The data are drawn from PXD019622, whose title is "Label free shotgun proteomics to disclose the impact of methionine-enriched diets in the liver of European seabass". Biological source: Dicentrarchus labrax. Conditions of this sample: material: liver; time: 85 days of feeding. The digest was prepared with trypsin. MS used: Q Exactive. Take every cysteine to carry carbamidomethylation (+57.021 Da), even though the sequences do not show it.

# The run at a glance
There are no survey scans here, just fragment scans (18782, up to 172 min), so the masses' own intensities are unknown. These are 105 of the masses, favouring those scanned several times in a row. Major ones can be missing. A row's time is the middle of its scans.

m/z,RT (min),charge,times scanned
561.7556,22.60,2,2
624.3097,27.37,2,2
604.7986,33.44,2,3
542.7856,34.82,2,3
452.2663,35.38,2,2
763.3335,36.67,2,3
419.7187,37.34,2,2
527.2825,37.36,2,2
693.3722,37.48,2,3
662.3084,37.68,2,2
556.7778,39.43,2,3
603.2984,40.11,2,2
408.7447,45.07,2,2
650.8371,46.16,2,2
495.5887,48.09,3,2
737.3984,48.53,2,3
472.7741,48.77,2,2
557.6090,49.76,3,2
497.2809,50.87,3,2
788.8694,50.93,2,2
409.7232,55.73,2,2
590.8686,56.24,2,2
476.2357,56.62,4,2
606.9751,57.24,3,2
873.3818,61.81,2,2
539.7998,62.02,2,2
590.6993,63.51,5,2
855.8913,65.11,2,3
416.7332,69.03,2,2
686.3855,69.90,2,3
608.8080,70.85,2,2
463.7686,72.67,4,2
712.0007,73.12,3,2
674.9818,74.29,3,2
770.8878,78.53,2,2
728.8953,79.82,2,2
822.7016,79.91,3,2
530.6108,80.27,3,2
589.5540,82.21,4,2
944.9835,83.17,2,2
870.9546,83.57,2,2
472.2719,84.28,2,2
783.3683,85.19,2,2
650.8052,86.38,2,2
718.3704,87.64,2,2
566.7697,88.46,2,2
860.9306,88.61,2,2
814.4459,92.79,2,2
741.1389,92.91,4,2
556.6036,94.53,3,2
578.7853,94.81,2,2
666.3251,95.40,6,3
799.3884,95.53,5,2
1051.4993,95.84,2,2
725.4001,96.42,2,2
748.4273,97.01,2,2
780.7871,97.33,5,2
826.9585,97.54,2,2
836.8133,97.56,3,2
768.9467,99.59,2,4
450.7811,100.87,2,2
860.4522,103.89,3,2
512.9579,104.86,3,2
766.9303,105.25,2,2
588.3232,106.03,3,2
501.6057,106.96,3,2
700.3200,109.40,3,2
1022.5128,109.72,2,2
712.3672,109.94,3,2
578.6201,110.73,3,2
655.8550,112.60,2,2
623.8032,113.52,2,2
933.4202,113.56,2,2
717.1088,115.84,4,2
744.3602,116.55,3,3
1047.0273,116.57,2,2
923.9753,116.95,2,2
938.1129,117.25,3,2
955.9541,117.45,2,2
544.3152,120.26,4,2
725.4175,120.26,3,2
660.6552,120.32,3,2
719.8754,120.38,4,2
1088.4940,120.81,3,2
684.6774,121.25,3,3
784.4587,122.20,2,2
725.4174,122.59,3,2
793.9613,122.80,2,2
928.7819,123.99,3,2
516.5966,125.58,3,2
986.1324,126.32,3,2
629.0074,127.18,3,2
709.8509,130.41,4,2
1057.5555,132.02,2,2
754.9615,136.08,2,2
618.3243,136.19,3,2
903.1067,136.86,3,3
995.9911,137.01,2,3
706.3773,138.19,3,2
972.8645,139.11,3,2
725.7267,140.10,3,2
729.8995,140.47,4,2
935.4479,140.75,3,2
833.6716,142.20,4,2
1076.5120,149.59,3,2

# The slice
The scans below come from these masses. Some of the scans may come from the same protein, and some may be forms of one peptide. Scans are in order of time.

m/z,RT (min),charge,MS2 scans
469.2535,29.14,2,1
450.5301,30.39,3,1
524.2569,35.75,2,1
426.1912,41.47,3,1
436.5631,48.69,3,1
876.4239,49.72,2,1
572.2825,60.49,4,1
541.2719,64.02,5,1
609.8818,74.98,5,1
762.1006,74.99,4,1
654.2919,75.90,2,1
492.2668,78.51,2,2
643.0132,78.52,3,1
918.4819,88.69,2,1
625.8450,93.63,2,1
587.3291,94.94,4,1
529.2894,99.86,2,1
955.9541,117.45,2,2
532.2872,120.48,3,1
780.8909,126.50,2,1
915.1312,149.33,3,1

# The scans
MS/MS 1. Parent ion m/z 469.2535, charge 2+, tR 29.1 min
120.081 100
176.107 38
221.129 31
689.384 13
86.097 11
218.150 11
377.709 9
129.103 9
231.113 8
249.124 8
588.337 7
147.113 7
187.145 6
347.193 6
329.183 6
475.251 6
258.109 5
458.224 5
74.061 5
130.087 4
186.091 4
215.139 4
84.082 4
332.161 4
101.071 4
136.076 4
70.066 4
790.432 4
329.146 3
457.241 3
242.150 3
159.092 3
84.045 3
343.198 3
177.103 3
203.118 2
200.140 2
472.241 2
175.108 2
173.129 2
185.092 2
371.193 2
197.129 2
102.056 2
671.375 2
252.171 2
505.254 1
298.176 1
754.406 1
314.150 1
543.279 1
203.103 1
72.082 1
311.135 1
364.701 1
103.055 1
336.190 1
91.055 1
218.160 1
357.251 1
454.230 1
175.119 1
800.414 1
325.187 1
Proposed peptide: FTTLQEAK (prob. 0.99)
Interpreted peaks: 74.061 (T immonium) | 84.045 (E-H2O immonium) | 84.082 (K-NH3 immonium) | 86.097 (L/I immonium) | 101.071 (Q immonium) | 102.056 (E immonium) | 120.081 (F immonium) | 129.103 (y1-H2O) | 130.087 (y1-NH3) | 147.113 (y1) | 175.108 (internal TT-CO) | 185.092 (internal TT-H2O) | 187.145 (internal TL-CO) | 197.129 (internal TL-H2O) | 200.140 (y2-H2O) | 203.103 (internal TT) | 215.139 (internal TL) | 218.150 (y2) | 221.129 (a2) | 231.113 (b2-H2O) | 242.150 (internal LQ) | 249.124 (b2) | 258.109 (internal QE) | 311.135 (internal QEA-H2O) | 325.187 (internal TLQ-H2O) | 329.146 (internal QEA) | 329.183 (y3-H2O) | 332.161 (b3-H2O) | 336.190 (y6-H2O++) | 343.198 (internal TLQ) | 347.193 (y3) | 371.193 (internal LQE) | 457.241 (y4-H2O) | 458.224 (y4-NH3) | 472.241 (internal TLQE) | 475.251 (y4) | 588.337 (y5) | 671.375 (y6-H2O) | 689.384 (y6) | 790.432 (y7)

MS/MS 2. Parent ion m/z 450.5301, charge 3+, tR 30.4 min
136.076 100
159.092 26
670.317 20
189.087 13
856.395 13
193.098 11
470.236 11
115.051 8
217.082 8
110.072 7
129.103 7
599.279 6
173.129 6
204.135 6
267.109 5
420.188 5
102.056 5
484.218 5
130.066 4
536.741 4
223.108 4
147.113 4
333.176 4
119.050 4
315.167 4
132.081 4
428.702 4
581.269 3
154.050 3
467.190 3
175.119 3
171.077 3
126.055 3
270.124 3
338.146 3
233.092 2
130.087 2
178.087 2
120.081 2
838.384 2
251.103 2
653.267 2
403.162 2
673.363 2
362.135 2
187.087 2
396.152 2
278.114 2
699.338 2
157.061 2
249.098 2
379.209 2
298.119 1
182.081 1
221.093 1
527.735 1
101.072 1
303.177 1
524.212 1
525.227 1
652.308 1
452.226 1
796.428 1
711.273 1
Proposed peptide: GGYSEWAEHEGK (prob. 0.99)
Interpreted peaks: 102.056 (E immonium) | 110.072 (H immonium) | 115.051 (b2) | 129.103 (y1-H2O) | 130.087 (y1-NH3) | 136.076 (Y immonium) | 147.113 (y1) | 159.092 (W immonium) | 189.087 (internal SE-CO) | 193.098 (internal GY-CO) | 204.135 (y2) | 217.082 (internal SE) | 221.093 (internal GY) | 223.108 (internal YS-CO) | 233.092 (internal YS-H2O) | 249.098 (internal EH-H2O) | 251.103 (internal YS) | 267.109 (internal EH) | 278.114 (b3) | 315.167 (y3-H2O) | 333.176 (y3) | 338.146 (internal AEH) | 396.152 (internal EHE) | 403.162 (internal SEW) | 420.188 (y7-NH3++) | 428.702 (y7++) | 452.226 (y4-H2O) | 467.190 (internal AEHE) | 470.236 (y4) | 484.218 (y8-H2O++) | 527.735 (y9-H2O++) | 536.741 (y9++) | 581.269 (y5-H2O) | 599.279 (y5) | 652.308 (y6-H2O) | 670.317 (y6) | 838.384 (y7-H2O) | 856.395 (y7)

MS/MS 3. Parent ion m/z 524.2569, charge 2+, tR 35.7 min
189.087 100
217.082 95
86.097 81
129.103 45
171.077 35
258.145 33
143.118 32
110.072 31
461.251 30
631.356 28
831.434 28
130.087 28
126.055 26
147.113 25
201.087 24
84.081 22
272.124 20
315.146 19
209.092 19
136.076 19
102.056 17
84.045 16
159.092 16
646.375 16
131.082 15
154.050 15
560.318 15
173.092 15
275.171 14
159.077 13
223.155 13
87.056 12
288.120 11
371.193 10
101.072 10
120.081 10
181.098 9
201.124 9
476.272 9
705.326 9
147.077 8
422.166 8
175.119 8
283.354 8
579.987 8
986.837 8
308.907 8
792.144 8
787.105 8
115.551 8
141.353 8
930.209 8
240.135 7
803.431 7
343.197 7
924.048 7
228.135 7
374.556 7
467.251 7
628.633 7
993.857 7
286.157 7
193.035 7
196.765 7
Proposed peptide: SEAEAVWQK (prob. 0.99)
Interpreted peaks: 84.045 (E-H2O immonium) | 84.081 (K-NH3 immonium) | 101.072 (Q immonium) | 102.056 (E immonium) | 129.103 (y1-H2O) | 130.087 (y1-NH3) | 147.113 (y1) | 159.092 (W immonium) | 189.087 (a2) | 217.082 (b2) | 258.145 (y2-NH3) | 272.124 (internal AEA) | 275.171 (y2) | 288.120 (b3) | 371.193 (internal AEAV) | 461.251 (y3) | 560.318 (y4) | 631.356 (y5) | 831.434 (y7)

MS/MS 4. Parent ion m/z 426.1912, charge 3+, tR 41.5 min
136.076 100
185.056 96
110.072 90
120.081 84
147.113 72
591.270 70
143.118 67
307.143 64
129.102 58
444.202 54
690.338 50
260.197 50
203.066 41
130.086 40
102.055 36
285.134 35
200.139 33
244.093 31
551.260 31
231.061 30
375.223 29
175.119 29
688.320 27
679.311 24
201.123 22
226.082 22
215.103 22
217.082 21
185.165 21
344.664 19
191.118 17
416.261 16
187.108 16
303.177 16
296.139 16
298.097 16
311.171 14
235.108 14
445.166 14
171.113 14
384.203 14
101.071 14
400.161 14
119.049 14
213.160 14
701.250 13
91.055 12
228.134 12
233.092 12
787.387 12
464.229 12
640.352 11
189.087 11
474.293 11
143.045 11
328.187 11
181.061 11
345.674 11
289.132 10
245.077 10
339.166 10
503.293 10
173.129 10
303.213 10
Proposed peptide: DDENIVFHCK (prob. 0.99)
Interpreted peaks: 102.055 (E immonium) | 110.072 (H immonium) | 120.081 (F immonium) | 129.102 (y1-H2O) | 130.086 (y1-NH3) | 147.113 (y1) | 203.066 (a2) | 231.061 (b2) | 289.132 (y2-H2O) | 296.139 (y4++) | 307.143 (y2) | 345.674 (y5++) | 384.203 (internal VFH) | 444.202 (y3) | 445.166 (internal FHC) | 591.270 (y4) | 690.338 (y5)

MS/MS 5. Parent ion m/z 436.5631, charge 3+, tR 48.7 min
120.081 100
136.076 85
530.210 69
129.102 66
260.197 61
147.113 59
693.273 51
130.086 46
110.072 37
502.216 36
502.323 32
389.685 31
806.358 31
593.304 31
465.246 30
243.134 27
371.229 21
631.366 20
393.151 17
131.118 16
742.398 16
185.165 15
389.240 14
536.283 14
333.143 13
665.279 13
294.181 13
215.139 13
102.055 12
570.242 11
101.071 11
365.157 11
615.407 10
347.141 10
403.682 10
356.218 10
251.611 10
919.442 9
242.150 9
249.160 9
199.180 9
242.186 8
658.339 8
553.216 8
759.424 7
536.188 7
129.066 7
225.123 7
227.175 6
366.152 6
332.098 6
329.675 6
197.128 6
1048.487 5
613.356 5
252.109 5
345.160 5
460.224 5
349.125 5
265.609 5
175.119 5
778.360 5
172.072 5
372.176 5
Proposed peptide: (pyro)-QGSHHYIIELK (prob. 0.99)
Interpreted peaks: 101.071 (Q immonium) | 102.055 (E immonium) | 110.072 (H immonium) | 129.102 (y1-H2O) | 130.086 (y1-NH3) | 136.076 (Y immonium) | 147.113 (y1) | 199.180 (internal II-CO) | 215.139 (internal IE-CO) | 225.123 (internal IE-H2O) | 227.175 (internal II) | 242.186 (y2-H2O) | 243.134 (internal IE) | 260.197 (y2) | 265.609 (b5++) | 347.141 (b6++) | 356.218 (internal IIE) | 365.157 (a4) | 371.229 (y3-H2O) | 389.240 (y3) | 393.151 (b4) | 403.682 (b7++) | 460.224 (b8++) | 502.216 (a5) | 502.323 (y4) | 530.210 (b5) | 615.407 (y5) | 665.279 (a6) | 693.273 (b6) | 778.360 (a7) | 806.358 (b7) | 919.442 (b8) | 1048.487 (b9)
Looks chimeric with: NNHFGFGAGNFK, charge 3, m/z 437.21; its peaks: 294.181 (y2) | 366.152 (b3) | 465.246 (y4) | 536.283 (y5) | 570.242 (b5) | 593.304 (y6)

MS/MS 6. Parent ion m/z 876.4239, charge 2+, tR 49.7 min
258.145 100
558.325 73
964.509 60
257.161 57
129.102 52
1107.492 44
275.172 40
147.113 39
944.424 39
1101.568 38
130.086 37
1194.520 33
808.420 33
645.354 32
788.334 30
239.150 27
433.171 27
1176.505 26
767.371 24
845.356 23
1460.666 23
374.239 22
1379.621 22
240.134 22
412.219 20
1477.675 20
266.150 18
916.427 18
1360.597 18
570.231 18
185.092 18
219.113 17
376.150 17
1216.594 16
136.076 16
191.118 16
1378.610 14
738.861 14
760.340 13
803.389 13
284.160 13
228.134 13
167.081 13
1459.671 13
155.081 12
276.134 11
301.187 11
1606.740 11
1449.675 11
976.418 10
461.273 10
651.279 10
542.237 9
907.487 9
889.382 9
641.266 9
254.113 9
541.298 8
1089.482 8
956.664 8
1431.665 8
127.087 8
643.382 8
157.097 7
Proposed peptide: FAGPYDHGVYSPSVQK (prob. 0.99)
Interpreted peaks: 127.087 (internal GP-CO) | 129.102 (y1-H2O) | 130.086 (y1-NH3) | 136.076 (Y immonium) | 147.113 (y1) | 155.081 (internal GP) | 157.097 (internal GV) | 167.081 (internal SP-H2O) | 185.092 (internal SP) | 191.118 (a2) | 219.113 (b2) | 228.134 (internal VQ) | 257.161 (y2-H2O) | 258.145 (y2-NH3) | 266.150 (internal PSV-H2O) | 275.172 (y2) | 276.134 (b3) | 284.160 (internal PSV) | 374.239 (y3) | 376.150 (internal PYD) | 412.219 (internal PSVQ) | 433.171 (internal GPYD) | 461.273 (y4) | 541.298 (y5-NH3) | 558.325 (y5) | 570.231 (internal PYDHG) | 645.354 (y6) | 651.279 (b6) | 738.861 (y13++) | 760.340 (a7) | 767.371 (y14++) | 788.334 (b7) | 808.420 (y7) | 845.356 (b8) | 907.487 (y8) | 916.427 (a9) | 944.424 (b9) | 964.509 (y9) | 1089.482 (b10-H2O) | 1101.568 (y10) | 1107.492 (b10) | 1176.505 (b11-H2O) | 1194.520 (b11) | 1216.594 (y11) | 1360.597 (b13-H2O) | 1378.610 (b13) | 1379.621 (b13 isotope) | 1449.675 (a14) | 1459.671 (b14-H2O) | 1477.675 (b14)

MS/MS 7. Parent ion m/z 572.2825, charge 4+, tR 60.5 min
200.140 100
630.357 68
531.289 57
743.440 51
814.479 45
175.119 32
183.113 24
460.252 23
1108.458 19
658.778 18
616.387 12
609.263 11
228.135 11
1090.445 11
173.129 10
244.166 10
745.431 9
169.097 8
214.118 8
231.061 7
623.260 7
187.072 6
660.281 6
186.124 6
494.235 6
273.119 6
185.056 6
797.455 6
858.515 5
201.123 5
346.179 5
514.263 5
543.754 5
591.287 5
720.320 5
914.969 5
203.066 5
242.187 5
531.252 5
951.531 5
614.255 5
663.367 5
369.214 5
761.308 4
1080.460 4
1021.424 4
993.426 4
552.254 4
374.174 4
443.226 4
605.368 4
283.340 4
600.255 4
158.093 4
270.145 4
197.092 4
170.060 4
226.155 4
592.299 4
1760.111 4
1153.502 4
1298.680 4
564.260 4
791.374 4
Proposed peptide: NIDDGTTDRPYSHALVAGIDR (prob. 0.99)
Interpreted peaks: 158.093 (y1-NH3) | 175.119 (y1) | 200.140 (a2) | 203.066 (internal DD-CO) | 228.135 (b2) | 231.061 (internal DD) | 273.119 (y2-NH3) | 443.226 (y4-NH3) | 460.252 (y4) | 514.263 (y5-NH3) | 531.289 (y5) | 630.357 (y6) | 743.440 (y7) | 797.455 (y8-NH3) | 814.479 (y8) | 914.969 (y17++) | 951.531 (y9) | 1298.680 (y12)

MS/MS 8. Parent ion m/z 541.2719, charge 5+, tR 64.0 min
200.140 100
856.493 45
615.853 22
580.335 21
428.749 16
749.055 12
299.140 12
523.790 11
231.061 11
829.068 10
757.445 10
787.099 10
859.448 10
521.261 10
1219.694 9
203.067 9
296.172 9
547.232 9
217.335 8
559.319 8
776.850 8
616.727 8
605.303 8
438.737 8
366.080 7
Proposed peptide: NIDDGTTDRPYSHALVAGIDRYPR (prob. 0.90)
Interpreted peaks: 200.140 (a2) | 203.067 (internal DD-CO) | 231.061 (internal DD) | 296.172 (y4++) | 438.737 (y7++) | 523.790 (y9++) | 580.335 (y10++) | 615.853 (y11++) | 749.055 (y20+++) | 859.448 (y7-NH3)

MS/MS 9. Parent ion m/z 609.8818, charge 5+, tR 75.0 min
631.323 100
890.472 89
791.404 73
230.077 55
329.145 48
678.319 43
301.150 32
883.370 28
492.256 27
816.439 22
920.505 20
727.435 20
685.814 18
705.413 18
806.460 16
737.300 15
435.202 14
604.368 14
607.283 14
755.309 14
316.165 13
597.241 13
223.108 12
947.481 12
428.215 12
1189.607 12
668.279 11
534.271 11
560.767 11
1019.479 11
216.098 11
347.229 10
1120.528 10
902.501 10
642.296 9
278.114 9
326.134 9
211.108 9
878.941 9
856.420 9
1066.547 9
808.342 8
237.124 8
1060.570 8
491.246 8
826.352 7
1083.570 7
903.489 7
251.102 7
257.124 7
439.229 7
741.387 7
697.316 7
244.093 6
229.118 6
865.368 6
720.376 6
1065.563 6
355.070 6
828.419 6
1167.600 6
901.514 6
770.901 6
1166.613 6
Proposed peptide: ASWHDASAGYNETDTHLEIMGKPVMER (prob. 0.99)
Interpreted peaks: 216.098 (internal SAG) | 316.165 (y5++) | 435.202 (y3) | 534.271 (y4) | 597.241 (b5) | 631.323 (y5) | 668.279 (b6) | 720.376 (y12++) | 737.300 (b7-H2O) | 755.309 (b7) | 770.901 (y13++) | 808.342 (b8-H2O) | 816.439 (y7) | 826.352 (b8) | 828.419 (y14++) | 878.941 (y15++) | 883.370 (b9) | 947.481 (y8) | 1060.570 (y9) | 1189.607 (y10)

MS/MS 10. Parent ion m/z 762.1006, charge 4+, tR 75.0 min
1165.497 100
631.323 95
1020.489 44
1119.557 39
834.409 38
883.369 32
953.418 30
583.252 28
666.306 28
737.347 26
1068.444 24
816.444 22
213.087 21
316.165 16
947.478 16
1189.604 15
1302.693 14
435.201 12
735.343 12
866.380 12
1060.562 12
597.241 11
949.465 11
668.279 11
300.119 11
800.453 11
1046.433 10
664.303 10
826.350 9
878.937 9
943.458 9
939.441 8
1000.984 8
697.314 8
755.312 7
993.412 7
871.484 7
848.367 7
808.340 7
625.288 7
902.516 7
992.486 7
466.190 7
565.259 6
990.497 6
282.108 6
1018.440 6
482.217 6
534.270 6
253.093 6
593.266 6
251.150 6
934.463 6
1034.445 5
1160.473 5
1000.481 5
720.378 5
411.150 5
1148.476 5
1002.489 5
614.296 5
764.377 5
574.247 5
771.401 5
The same neutral mass as scan 9, at another charge and at about the same time. The peaks in common include that scan's y5, y5++, y7, y8, y9, y10, y12++ and y15++.
Proposed peptide: ASWHDASAGYNETDTHLEIMGKPVMER (prob. 0.99)
Interpreted peaks: 316.165 (y5++) | 435.201 (y3) | 482.217 (b4) | 534.270 (y4) | 597.241 (b5) | 614.296 (y5-NH3) | 631.323 (y5) | 668.279 (b6) | 720.378 (y12++) | 755.312 (b7) | 808.340 (b8-H2O) | 816.444 (y7) | 826.350 (b8) | 878.937 (y15++) | 883.369 (b9) | 934.463 (y16-H2O++) | 943.458 (y16++) | 947.478 (y8) | 993.412 (b18++) | 1000.481 (y17++) | 1000.984 (y17++ isotope) | 1018.440 (a10) | 1046.433 (b10) | 1060.562 (y9) | 1160.473 (b11) | 1189.604 (y10) | 1302.693 (y11)

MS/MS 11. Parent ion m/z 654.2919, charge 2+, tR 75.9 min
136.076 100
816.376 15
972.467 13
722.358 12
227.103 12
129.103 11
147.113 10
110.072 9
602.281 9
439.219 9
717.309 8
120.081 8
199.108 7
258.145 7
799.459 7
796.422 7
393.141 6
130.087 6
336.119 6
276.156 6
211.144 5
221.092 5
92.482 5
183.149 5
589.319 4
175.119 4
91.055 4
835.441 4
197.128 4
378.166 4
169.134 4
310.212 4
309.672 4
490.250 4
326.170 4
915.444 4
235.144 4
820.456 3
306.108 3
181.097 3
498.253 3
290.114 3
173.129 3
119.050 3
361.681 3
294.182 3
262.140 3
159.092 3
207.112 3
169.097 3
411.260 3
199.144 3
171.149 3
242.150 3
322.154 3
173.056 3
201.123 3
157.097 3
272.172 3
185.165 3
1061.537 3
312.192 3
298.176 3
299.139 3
Proposed peptide: DGYGVVDYYEK (prob. 0.99)
Interpreted peaks: 129.103 (y1-H2O) | 130.087 (y1-NH3) | 136.076 (Y immonium) | 147.113 (y1) | 157.097 (internal GV) | 171.149 (internal VV-CO) | 173.056 (b2) | 199.144 (internal VV) | 221.092 (internal GY) | 258.145 (y2-H2O) | 276.156 (y2) | 336.119 (b3) | 378.166 (internal VDY) | 393.141 (b4) | 439.219 (y3) | 602.281 (y4) | 717.309 (y5) | 816.376 (y6) | 915.444 (y7) | 972.467 (y8)
Looks chimeric with: GHRIEEIPEVPLVVEDK, charge 3, m/z 653.69; its peaks: 262.140 (y2) | 490.250 (y4) | 589.319 (y5) | 722.358 (b6) | 799.459 (y7) | 835.441 (b7) | 1061.537 (b9)

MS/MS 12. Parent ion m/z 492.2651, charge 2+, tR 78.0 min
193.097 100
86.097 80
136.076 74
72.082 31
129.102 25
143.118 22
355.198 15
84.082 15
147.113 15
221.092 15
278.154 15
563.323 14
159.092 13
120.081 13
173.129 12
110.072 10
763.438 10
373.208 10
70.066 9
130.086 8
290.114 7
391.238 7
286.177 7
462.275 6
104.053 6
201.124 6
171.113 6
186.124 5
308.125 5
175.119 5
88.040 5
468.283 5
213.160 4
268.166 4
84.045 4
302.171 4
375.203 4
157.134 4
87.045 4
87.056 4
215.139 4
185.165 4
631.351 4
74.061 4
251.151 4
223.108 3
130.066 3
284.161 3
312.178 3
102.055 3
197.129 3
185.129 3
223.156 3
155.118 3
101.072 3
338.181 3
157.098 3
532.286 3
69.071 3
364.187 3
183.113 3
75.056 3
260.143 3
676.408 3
Proposed peptide: GYSLTAIMK (prob. 0.99)
Interpreted peaks: 74.061 (T immonium) | 84.082 (K-NH3 immonium) | 86.097 (L/I immonium) | 104.053 (M immonium) | 129.102 (y1-H2O) | 130.086 (y1-NH3) | 136.076 (Y immonium) | 147.113 (y1) | 157.134 (internal AI-CO) | 173.129 (internal SL-CO) | 183.113 (internal SL-H2O) | 185.129 (internal AI) | 193.097 (a2) | 197.129 (internal LT-H2O) | 201.124 (internal SL) | 215.139 (internal LT) | 221.092 (b2) | 260.143 (y2-H2O) | 268.166 (internal LTA-H2O) | 278.154 (y2) | 284.161 (internal SLT-H2O) | 286.177 (internal LTA) | 290.114 (b3-H2O) | 302.171 (internal SLT) | 308.125 (b3) | 364.187 (internal YSL) | 373.208 (internal SLTA) | 391.238 (y3) | 462.275 (y4) | 563.323 (y5) | 676.408 (y6) | 763.438 (y7)

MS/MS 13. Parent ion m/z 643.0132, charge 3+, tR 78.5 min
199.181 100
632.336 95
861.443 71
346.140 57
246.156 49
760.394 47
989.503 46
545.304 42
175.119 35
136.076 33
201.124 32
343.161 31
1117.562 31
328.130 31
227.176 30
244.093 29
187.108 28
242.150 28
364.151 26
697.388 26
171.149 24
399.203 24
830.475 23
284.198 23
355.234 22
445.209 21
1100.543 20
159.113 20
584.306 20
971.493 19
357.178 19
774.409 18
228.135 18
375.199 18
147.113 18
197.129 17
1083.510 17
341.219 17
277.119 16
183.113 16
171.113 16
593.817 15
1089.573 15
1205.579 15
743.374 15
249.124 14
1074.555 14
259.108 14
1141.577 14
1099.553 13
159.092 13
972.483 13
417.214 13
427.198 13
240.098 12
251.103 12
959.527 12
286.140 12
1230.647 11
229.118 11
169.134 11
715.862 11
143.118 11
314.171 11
Proposed peptide: IIGAVDQIQQTQSGLEAR (prob. 0.99)
Interpreted peaks: 143.118 (internal IG-CO) | 171.113 (internal IG) | 175.119 (y1) | 199.181 (a2) | 227.176 (b2) | 228.135 (internal GAV) | 242.150 (internal QI) | 244.093 (internal DQ) | 246.156 (y2) | 284.198 (b3) | 286.140 (internal AVD) | 314.171 (internal LEA) | 341.219 (internal IGAV) | 343.161 (internal VDQ) | 355.234 (b4) | 357.178 (internal DQI) | 375.199 (y3) | 545.304 (y5) | 632.336 (y6) | 697.388 (b7) | 743.374 (y7-NH3) | 760.394 (y7) | 861.443 (y8) | 971.493 (y9-H2O) | 972.483 (y9-NH3) | 989.503 (y9) | 1099.553 (y10-H2O) | 1100.543 (y10-NH3) | 1117.562 (y10) | 1230.647 (y11)

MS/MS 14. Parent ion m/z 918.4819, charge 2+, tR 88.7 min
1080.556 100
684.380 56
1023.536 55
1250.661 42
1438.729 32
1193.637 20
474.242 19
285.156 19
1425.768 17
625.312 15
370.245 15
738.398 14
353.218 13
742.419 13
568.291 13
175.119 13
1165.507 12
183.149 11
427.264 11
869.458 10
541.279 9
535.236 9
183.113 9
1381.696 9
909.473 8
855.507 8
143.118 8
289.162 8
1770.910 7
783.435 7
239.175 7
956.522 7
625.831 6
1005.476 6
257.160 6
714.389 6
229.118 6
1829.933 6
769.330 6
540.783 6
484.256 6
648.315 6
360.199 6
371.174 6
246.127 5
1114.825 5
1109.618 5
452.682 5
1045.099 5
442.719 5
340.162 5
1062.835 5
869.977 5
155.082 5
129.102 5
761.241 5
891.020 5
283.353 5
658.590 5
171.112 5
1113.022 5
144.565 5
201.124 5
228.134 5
Proposed peptide: GLGGIGMGLGPGGQPINANR (prob. 0.99)
Interpreted peaks: 143.118 (a2) | 155.082 (internal GP) | 171.112 (b2) | 175.119 (y1) | 228.134 (b3) | 257.160 (a4) | 285.156 (b4) | 289.162 (y2) | 340.162 (internal PGGQ) | 360.199 (y3) | 474.242 (y4) | 540.783 (y11++) | 568.291 (b7-H2O) | 625.312 (b8-H2O) | 625.831 (y13++) | 684.380 (y6) | 738.398 (b9-H2O) | 869.458 (y8) | 909.473 (precursor-H2O++) | 1023.536 (y10) | 1080.556 (y11) | 1193.637 (y12) | 1250.661 (y13) | 1381.696 (y14) | 1438.729 (y15)

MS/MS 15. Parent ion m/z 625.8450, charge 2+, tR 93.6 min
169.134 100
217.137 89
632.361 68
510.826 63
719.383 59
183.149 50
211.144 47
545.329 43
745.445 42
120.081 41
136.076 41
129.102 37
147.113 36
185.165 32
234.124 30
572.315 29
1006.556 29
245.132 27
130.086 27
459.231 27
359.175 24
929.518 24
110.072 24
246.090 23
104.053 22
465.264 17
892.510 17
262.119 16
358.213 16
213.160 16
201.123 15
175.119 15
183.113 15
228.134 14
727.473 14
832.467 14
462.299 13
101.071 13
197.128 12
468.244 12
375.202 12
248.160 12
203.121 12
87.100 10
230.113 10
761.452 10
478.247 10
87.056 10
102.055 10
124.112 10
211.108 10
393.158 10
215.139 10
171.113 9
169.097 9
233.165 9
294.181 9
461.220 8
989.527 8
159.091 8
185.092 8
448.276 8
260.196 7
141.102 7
Proposed peptide: IMNFISPSLTK (prob. 0.99)
Interpreted peaks: 87.056 (N immonium) | 104.053 (M immonium) | 120.081 (F immonium) | 129.102 (y1-H2O) | 130.086 (y1-NH3) | 147.113 (y1) | 217.137 (a2) | 245.132 (b2) | 248.160 (y2) | 359.175 (b3) | 375.202 (internal NFI) | 393.158 (internal MNF) | 448.276 (y4) | 545.329 (y5) | 632.361 (y6) | 745.445 (y7) | 892.510 (y8) | 989.527 (y9-NH3) | 1006.556 (y9)

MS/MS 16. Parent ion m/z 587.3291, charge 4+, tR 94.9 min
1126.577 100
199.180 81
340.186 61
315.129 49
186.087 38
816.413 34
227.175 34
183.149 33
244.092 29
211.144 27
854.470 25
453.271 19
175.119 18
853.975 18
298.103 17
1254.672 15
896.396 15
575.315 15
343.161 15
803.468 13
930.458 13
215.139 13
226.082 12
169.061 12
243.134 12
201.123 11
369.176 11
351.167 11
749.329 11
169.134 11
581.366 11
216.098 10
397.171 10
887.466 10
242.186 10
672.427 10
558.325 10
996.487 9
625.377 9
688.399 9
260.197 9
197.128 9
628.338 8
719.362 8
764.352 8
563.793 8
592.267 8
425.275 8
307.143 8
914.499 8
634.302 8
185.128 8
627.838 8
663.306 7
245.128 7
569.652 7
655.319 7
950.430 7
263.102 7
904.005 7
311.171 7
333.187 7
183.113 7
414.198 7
Proposed peptide: LLANEVPIEIKPVNPPHFYR (prob. 0.90)
Interpreted peaks: 175.119 (y1) | 199.180 (a2) | 227.175 (b2) | 311.171 (internal PVN) | 315.129 (internal ANE) | 340.186 (internal PIE) | 343.161 (internal NEV) | 414.198 (internal ANEV) | 453.271 (internal PIEI) | 563.793 (y9++) | 569.652 (y14+++) | 581.366 (internal PIEIK) | 627.838 (y10++) | 628.338 (y10++ isotope) | 719.362 (y5) | 816.413 (y6) | 853.975 (y14++) | 854.470 (y14++ isotope) | 930.458 (y7) | 1126.577 (y9) | 1254.672 (y10)

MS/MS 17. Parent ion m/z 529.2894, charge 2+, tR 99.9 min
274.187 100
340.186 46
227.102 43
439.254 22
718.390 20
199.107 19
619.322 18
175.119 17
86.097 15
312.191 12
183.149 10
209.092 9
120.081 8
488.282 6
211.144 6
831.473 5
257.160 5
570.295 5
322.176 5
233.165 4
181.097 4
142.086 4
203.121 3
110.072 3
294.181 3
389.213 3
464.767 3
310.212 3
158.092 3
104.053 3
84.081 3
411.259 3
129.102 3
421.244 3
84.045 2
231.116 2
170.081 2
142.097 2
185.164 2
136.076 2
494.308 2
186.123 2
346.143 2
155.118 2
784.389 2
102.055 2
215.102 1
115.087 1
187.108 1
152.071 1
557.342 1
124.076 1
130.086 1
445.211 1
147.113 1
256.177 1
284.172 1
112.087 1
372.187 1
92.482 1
Proposed peptide: INGREVDVR (prob. 0.95)
Interpreted peaks: 84.045 (E-H2O immonium) | 86.097 (L/I immonium) | 102.055 (E immonium) | 112.087 (R-NH3 immonium) | 158.092 (y1-NH3) | 175.119 (y1) | 256.177 (y2-H2O) | 257.160 (a3) | 274.187 (y2) | 372.187 (y3-NH3) | 389.213 (y3) | 488.282 (y4) | 570.295 (b5) | 784.389 (b7)

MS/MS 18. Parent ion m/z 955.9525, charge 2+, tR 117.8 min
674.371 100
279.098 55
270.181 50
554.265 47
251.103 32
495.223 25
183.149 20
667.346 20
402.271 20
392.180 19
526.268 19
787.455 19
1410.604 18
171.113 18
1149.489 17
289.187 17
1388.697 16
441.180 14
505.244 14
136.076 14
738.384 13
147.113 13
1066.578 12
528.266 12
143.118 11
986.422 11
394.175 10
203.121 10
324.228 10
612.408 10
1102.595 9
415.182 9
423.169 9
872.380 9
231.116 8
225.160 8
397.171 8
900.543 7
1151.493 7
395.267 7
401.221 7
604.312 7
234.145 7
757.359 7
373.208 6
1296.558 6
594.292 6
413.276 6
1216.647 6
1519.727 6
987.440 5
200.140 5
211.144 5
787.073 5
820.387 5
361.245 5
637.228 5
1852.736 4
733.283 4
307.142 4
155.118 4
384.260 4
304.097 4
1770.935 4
Proposed peptide: DYLMGDNSDIIPTDTIK (prob. 0.99)
Interpreted peaks: 136.076 (Y immonium) | 147.113 (y1) | 251.103 (a2) | 279.098 (b2) | 304.097 (internal MGD) | 324.228 (internal IIP) | 361.245 (y3) | 392.180 (b3) | 415.182 (internal PTDT) | 528.266 (internal PTDTI) | 674.371 (y6) | 787.455 (y7) | 900.543 (y8) | 1102.595 (y10) | 1216.647 (y11) | 1388.697 (y13) | 1519.727 (y14)
Looks chimeric with: GIVMVNFYNDYVTCSK, charge 2, m/z 955.44; its peaks: 171.113 (b2) | 234.145 (y2) | 270.181 (b3) | 394.175 (y3) | 401.221 (b4) | 495.223 (y4) | 594.292 (y5) | 757.359 (y6) | 872.380 (y7) | 986.422 (y8) | 1149.489 (y9) | 1296.558 (y10) | 1410.604 (y11)

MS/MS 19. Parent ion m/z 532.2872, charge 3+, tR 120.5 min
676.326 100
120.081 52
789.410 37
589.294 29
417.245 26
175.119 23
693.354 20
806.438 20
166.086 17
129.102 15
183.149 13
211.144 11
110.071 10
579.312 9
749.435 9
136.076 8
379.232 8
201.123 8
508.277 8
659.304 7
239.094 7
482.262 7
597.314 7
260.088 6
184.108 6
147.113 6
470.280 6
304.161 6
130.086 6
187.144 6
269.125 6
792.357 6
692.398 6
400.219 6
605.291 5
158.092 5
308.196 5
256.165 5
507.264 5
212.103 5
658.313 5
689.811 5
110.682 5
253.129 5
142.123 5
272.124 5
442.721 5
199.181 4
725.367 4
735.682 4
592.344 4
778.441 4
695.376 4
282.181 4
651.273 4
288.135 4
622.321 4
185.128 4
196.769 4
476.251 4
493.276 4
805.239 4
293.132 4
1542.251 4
Proposed peptide: NPPLAEALLSGDLER (prob. 0.99)
Interpreted peaks: 158.092 (y1-NH3) | 175.119 (y1) | 183.149 (internal PL-CO) | 184.108 (a2) | 185.128 (internal LA) | 201.123 (internal LS) | 211.144 (internal PL) | 212.103 (b2) | 260.088 (internal SGD) | 272.124 (internal AEA) | 282.181 (internal PLA) | 304.161 (y2) | 308.196 (internal PPL) | 379.232 (internal PPLA) | 400.219 (y3-NH3) | 417.245 (y3) | 476.251 (b5-NH3) | 482.262 (internal PLAEA) | 493.276 (b5) | 508.277 (internal PPLAE) | 579.312 (internal PPLAEA) | 589.294 (y5) | 605.291 (b6-NH3) | 622.321 (b6) | 658.313 (y6-H2O) | 659.304 (y6-NH3) | 676.326 (y6) | 693.354 (b7) | 778.441 (a8) | 789.410 (y7) | 806.438 (b8)

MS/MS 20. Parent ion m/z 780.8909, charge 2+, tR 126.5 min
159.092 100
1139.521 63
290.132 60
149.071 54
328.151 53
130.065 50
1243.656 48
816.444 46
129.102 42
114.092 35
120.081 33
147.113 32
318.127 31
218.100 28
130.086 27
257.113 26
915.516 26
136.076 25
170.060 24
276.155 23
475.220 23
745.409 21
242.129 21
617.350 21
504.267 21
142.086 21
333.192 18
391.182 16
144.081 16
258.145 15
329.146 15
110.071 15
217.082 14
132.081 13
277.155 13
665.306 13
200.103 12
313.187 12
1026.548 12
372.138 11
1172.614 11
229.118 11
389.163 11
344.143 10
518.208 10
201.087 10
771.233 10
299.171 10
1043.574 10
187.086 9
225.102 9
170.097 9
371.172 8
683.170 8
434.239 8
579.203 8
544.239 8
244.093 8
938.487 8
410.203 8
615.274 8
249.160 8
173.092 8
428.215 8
Proposed peptide: not identified

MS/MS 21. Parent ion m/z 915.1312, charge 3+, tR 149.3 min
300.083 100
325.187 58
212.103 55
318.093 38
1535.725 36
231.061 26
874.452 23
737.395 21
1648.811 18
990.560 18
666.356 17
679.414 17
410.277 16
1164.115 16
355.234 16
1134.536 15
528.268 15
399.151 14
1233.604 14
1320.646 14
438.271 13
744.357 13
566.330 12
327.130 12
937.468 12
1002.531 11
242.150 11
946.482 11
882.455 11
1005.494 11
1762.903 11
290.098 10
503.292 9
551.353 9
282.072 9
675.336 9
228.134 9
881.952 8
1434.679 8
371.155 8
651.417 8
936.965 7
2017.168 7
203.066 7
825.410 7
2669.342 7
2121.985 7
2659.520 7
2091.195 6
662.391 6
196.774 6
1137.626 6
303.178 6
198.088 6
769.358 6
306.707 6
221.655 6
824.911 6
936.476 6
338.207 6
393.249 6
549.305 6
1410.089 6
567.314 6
Proposed peptide: DDSVPNLIQLITNSVEMHAYTVQR (prob. 0.99)
Interpreted peaks: 203.066 (a2) | 212.103 (internal PN) | 228.134 (internal NL) | 231.061 (b2) | 242.150 (internal IQ) | 290.098 (a3) | 300.083 (b3-H2O) | 303.178 (y2) | 318.093 (b3) | 325.187 (internal PNL) | 355.234 (internal LIQ) | 399.151 (b4-H2O) | 438.271 (internal PNLI) | 503.292 (y4) | 566.330 (internal PNLIQ) | 666.356 (y5) | 679.414 (internal PNLIQL) | 737.395 (y6) | 824.911 (y14++) | 825.410 (y14++ isotope) | 874.452 (y7) | 936.476 (y16-H2O++) | 936.965 (y16-NH3++) | 937.468 (y16-NH3++ isotope) | 1005.494 (y8) | 1134.536 (y9) | 1164.115 (y20++) | 1233.604 (y10) | 1320.646 (y11) | 1434.679 (y12) | 1535.725 (y13) | 1648.811 (y14)

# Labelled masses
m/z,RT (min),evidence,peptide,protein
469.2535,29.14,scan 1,FTTLQEAK,uox
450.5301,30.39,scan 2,GGYSEWAEHEGK,KAT
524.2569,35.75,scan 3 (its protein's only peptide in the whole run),SEAEAVWQK,Uncharacterized protein (A0A8P4GRV6) (rests on one peptide)
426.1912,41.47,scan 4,DDENIVFHCK,KAT
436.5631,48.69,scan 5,(pyro)-QGSHHYIIELK,uox
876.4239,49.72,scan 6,FAGPYDHGVYSPSVQK,uox
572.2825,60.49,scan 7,NIDDGTTDRPYSHALVAGIDR,rpl27
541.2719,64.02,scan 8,NIDDGTTDRPYSHALVAGIDRYPR,rpl27
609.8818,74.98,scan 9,ASWHDASAGYNETDTHLEIMGKPVMER,gamt
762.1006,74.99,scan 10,ASWHDASAGYNETDTHLEIMGKPVMER,gamt
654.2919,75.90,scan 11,DGYGVVDYYEK,a variant or close relative of rbm4.1
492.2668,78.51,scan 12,GYSLTAIMK,ap1g1
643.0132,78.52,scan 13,IIGAVDQIQQTQSGLEAR,Caveolae associated protein 1 (A0A8C4DUK3)
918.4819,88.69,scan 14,GLGGIGMGLGPGGQPINANR,myef2
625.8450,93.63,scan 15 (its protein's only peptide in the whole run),IMNFISPSLTK,dio1 (rests on one peptide)
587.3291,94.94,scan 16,LLANEVPIEIKPVNPPHFYR,ACOT8
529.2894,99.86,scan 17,INGREVDVR,myef2
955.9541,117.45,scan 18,DYLMGDNSDIIPTDTIK,uox
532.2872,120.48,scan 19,NPPLAEALLSGDLER,ddi2
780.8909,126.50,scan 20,unlabelled,-
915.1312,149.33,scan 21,DDSVPNLIQLITNSVEMHAYTVQR,ap1g1

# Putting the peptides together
- Scans 1, 5, 6 and 18: 4 peptides of Uricase (uox, A0A8C4IAE6). These scans cover residues 29-39, 51-67, 173-180 and 217-232 of its 299 residues.
- Scans 2 and 4: 2 peptides of Thiosulfate sulfurtransferase KAT (KAT, E6ZIT9). These scans cover residues 113-122 and 147-158 of its 158 residues.
- Scans 7 and 8: 2 peptides of 60S ribosomal protein L27 (rpl27, A0A8C4I127). These scans cover residues 28-51 of its 136 residues.
- Scans 12 and 21: 2 peptides of AP-1 complex subunit gamma (ap1g1, A0A8C4HCM4). These scans cover residues 438-461 and 527-535 of its 822 residues.
- Scans 14 and 17: 2 peptides of Heterogeneous nuclear ribonucleoprotein M (myef2, A0A8C4IT06). These scans cover residues 310-329 and 561-569 of its 574 residues.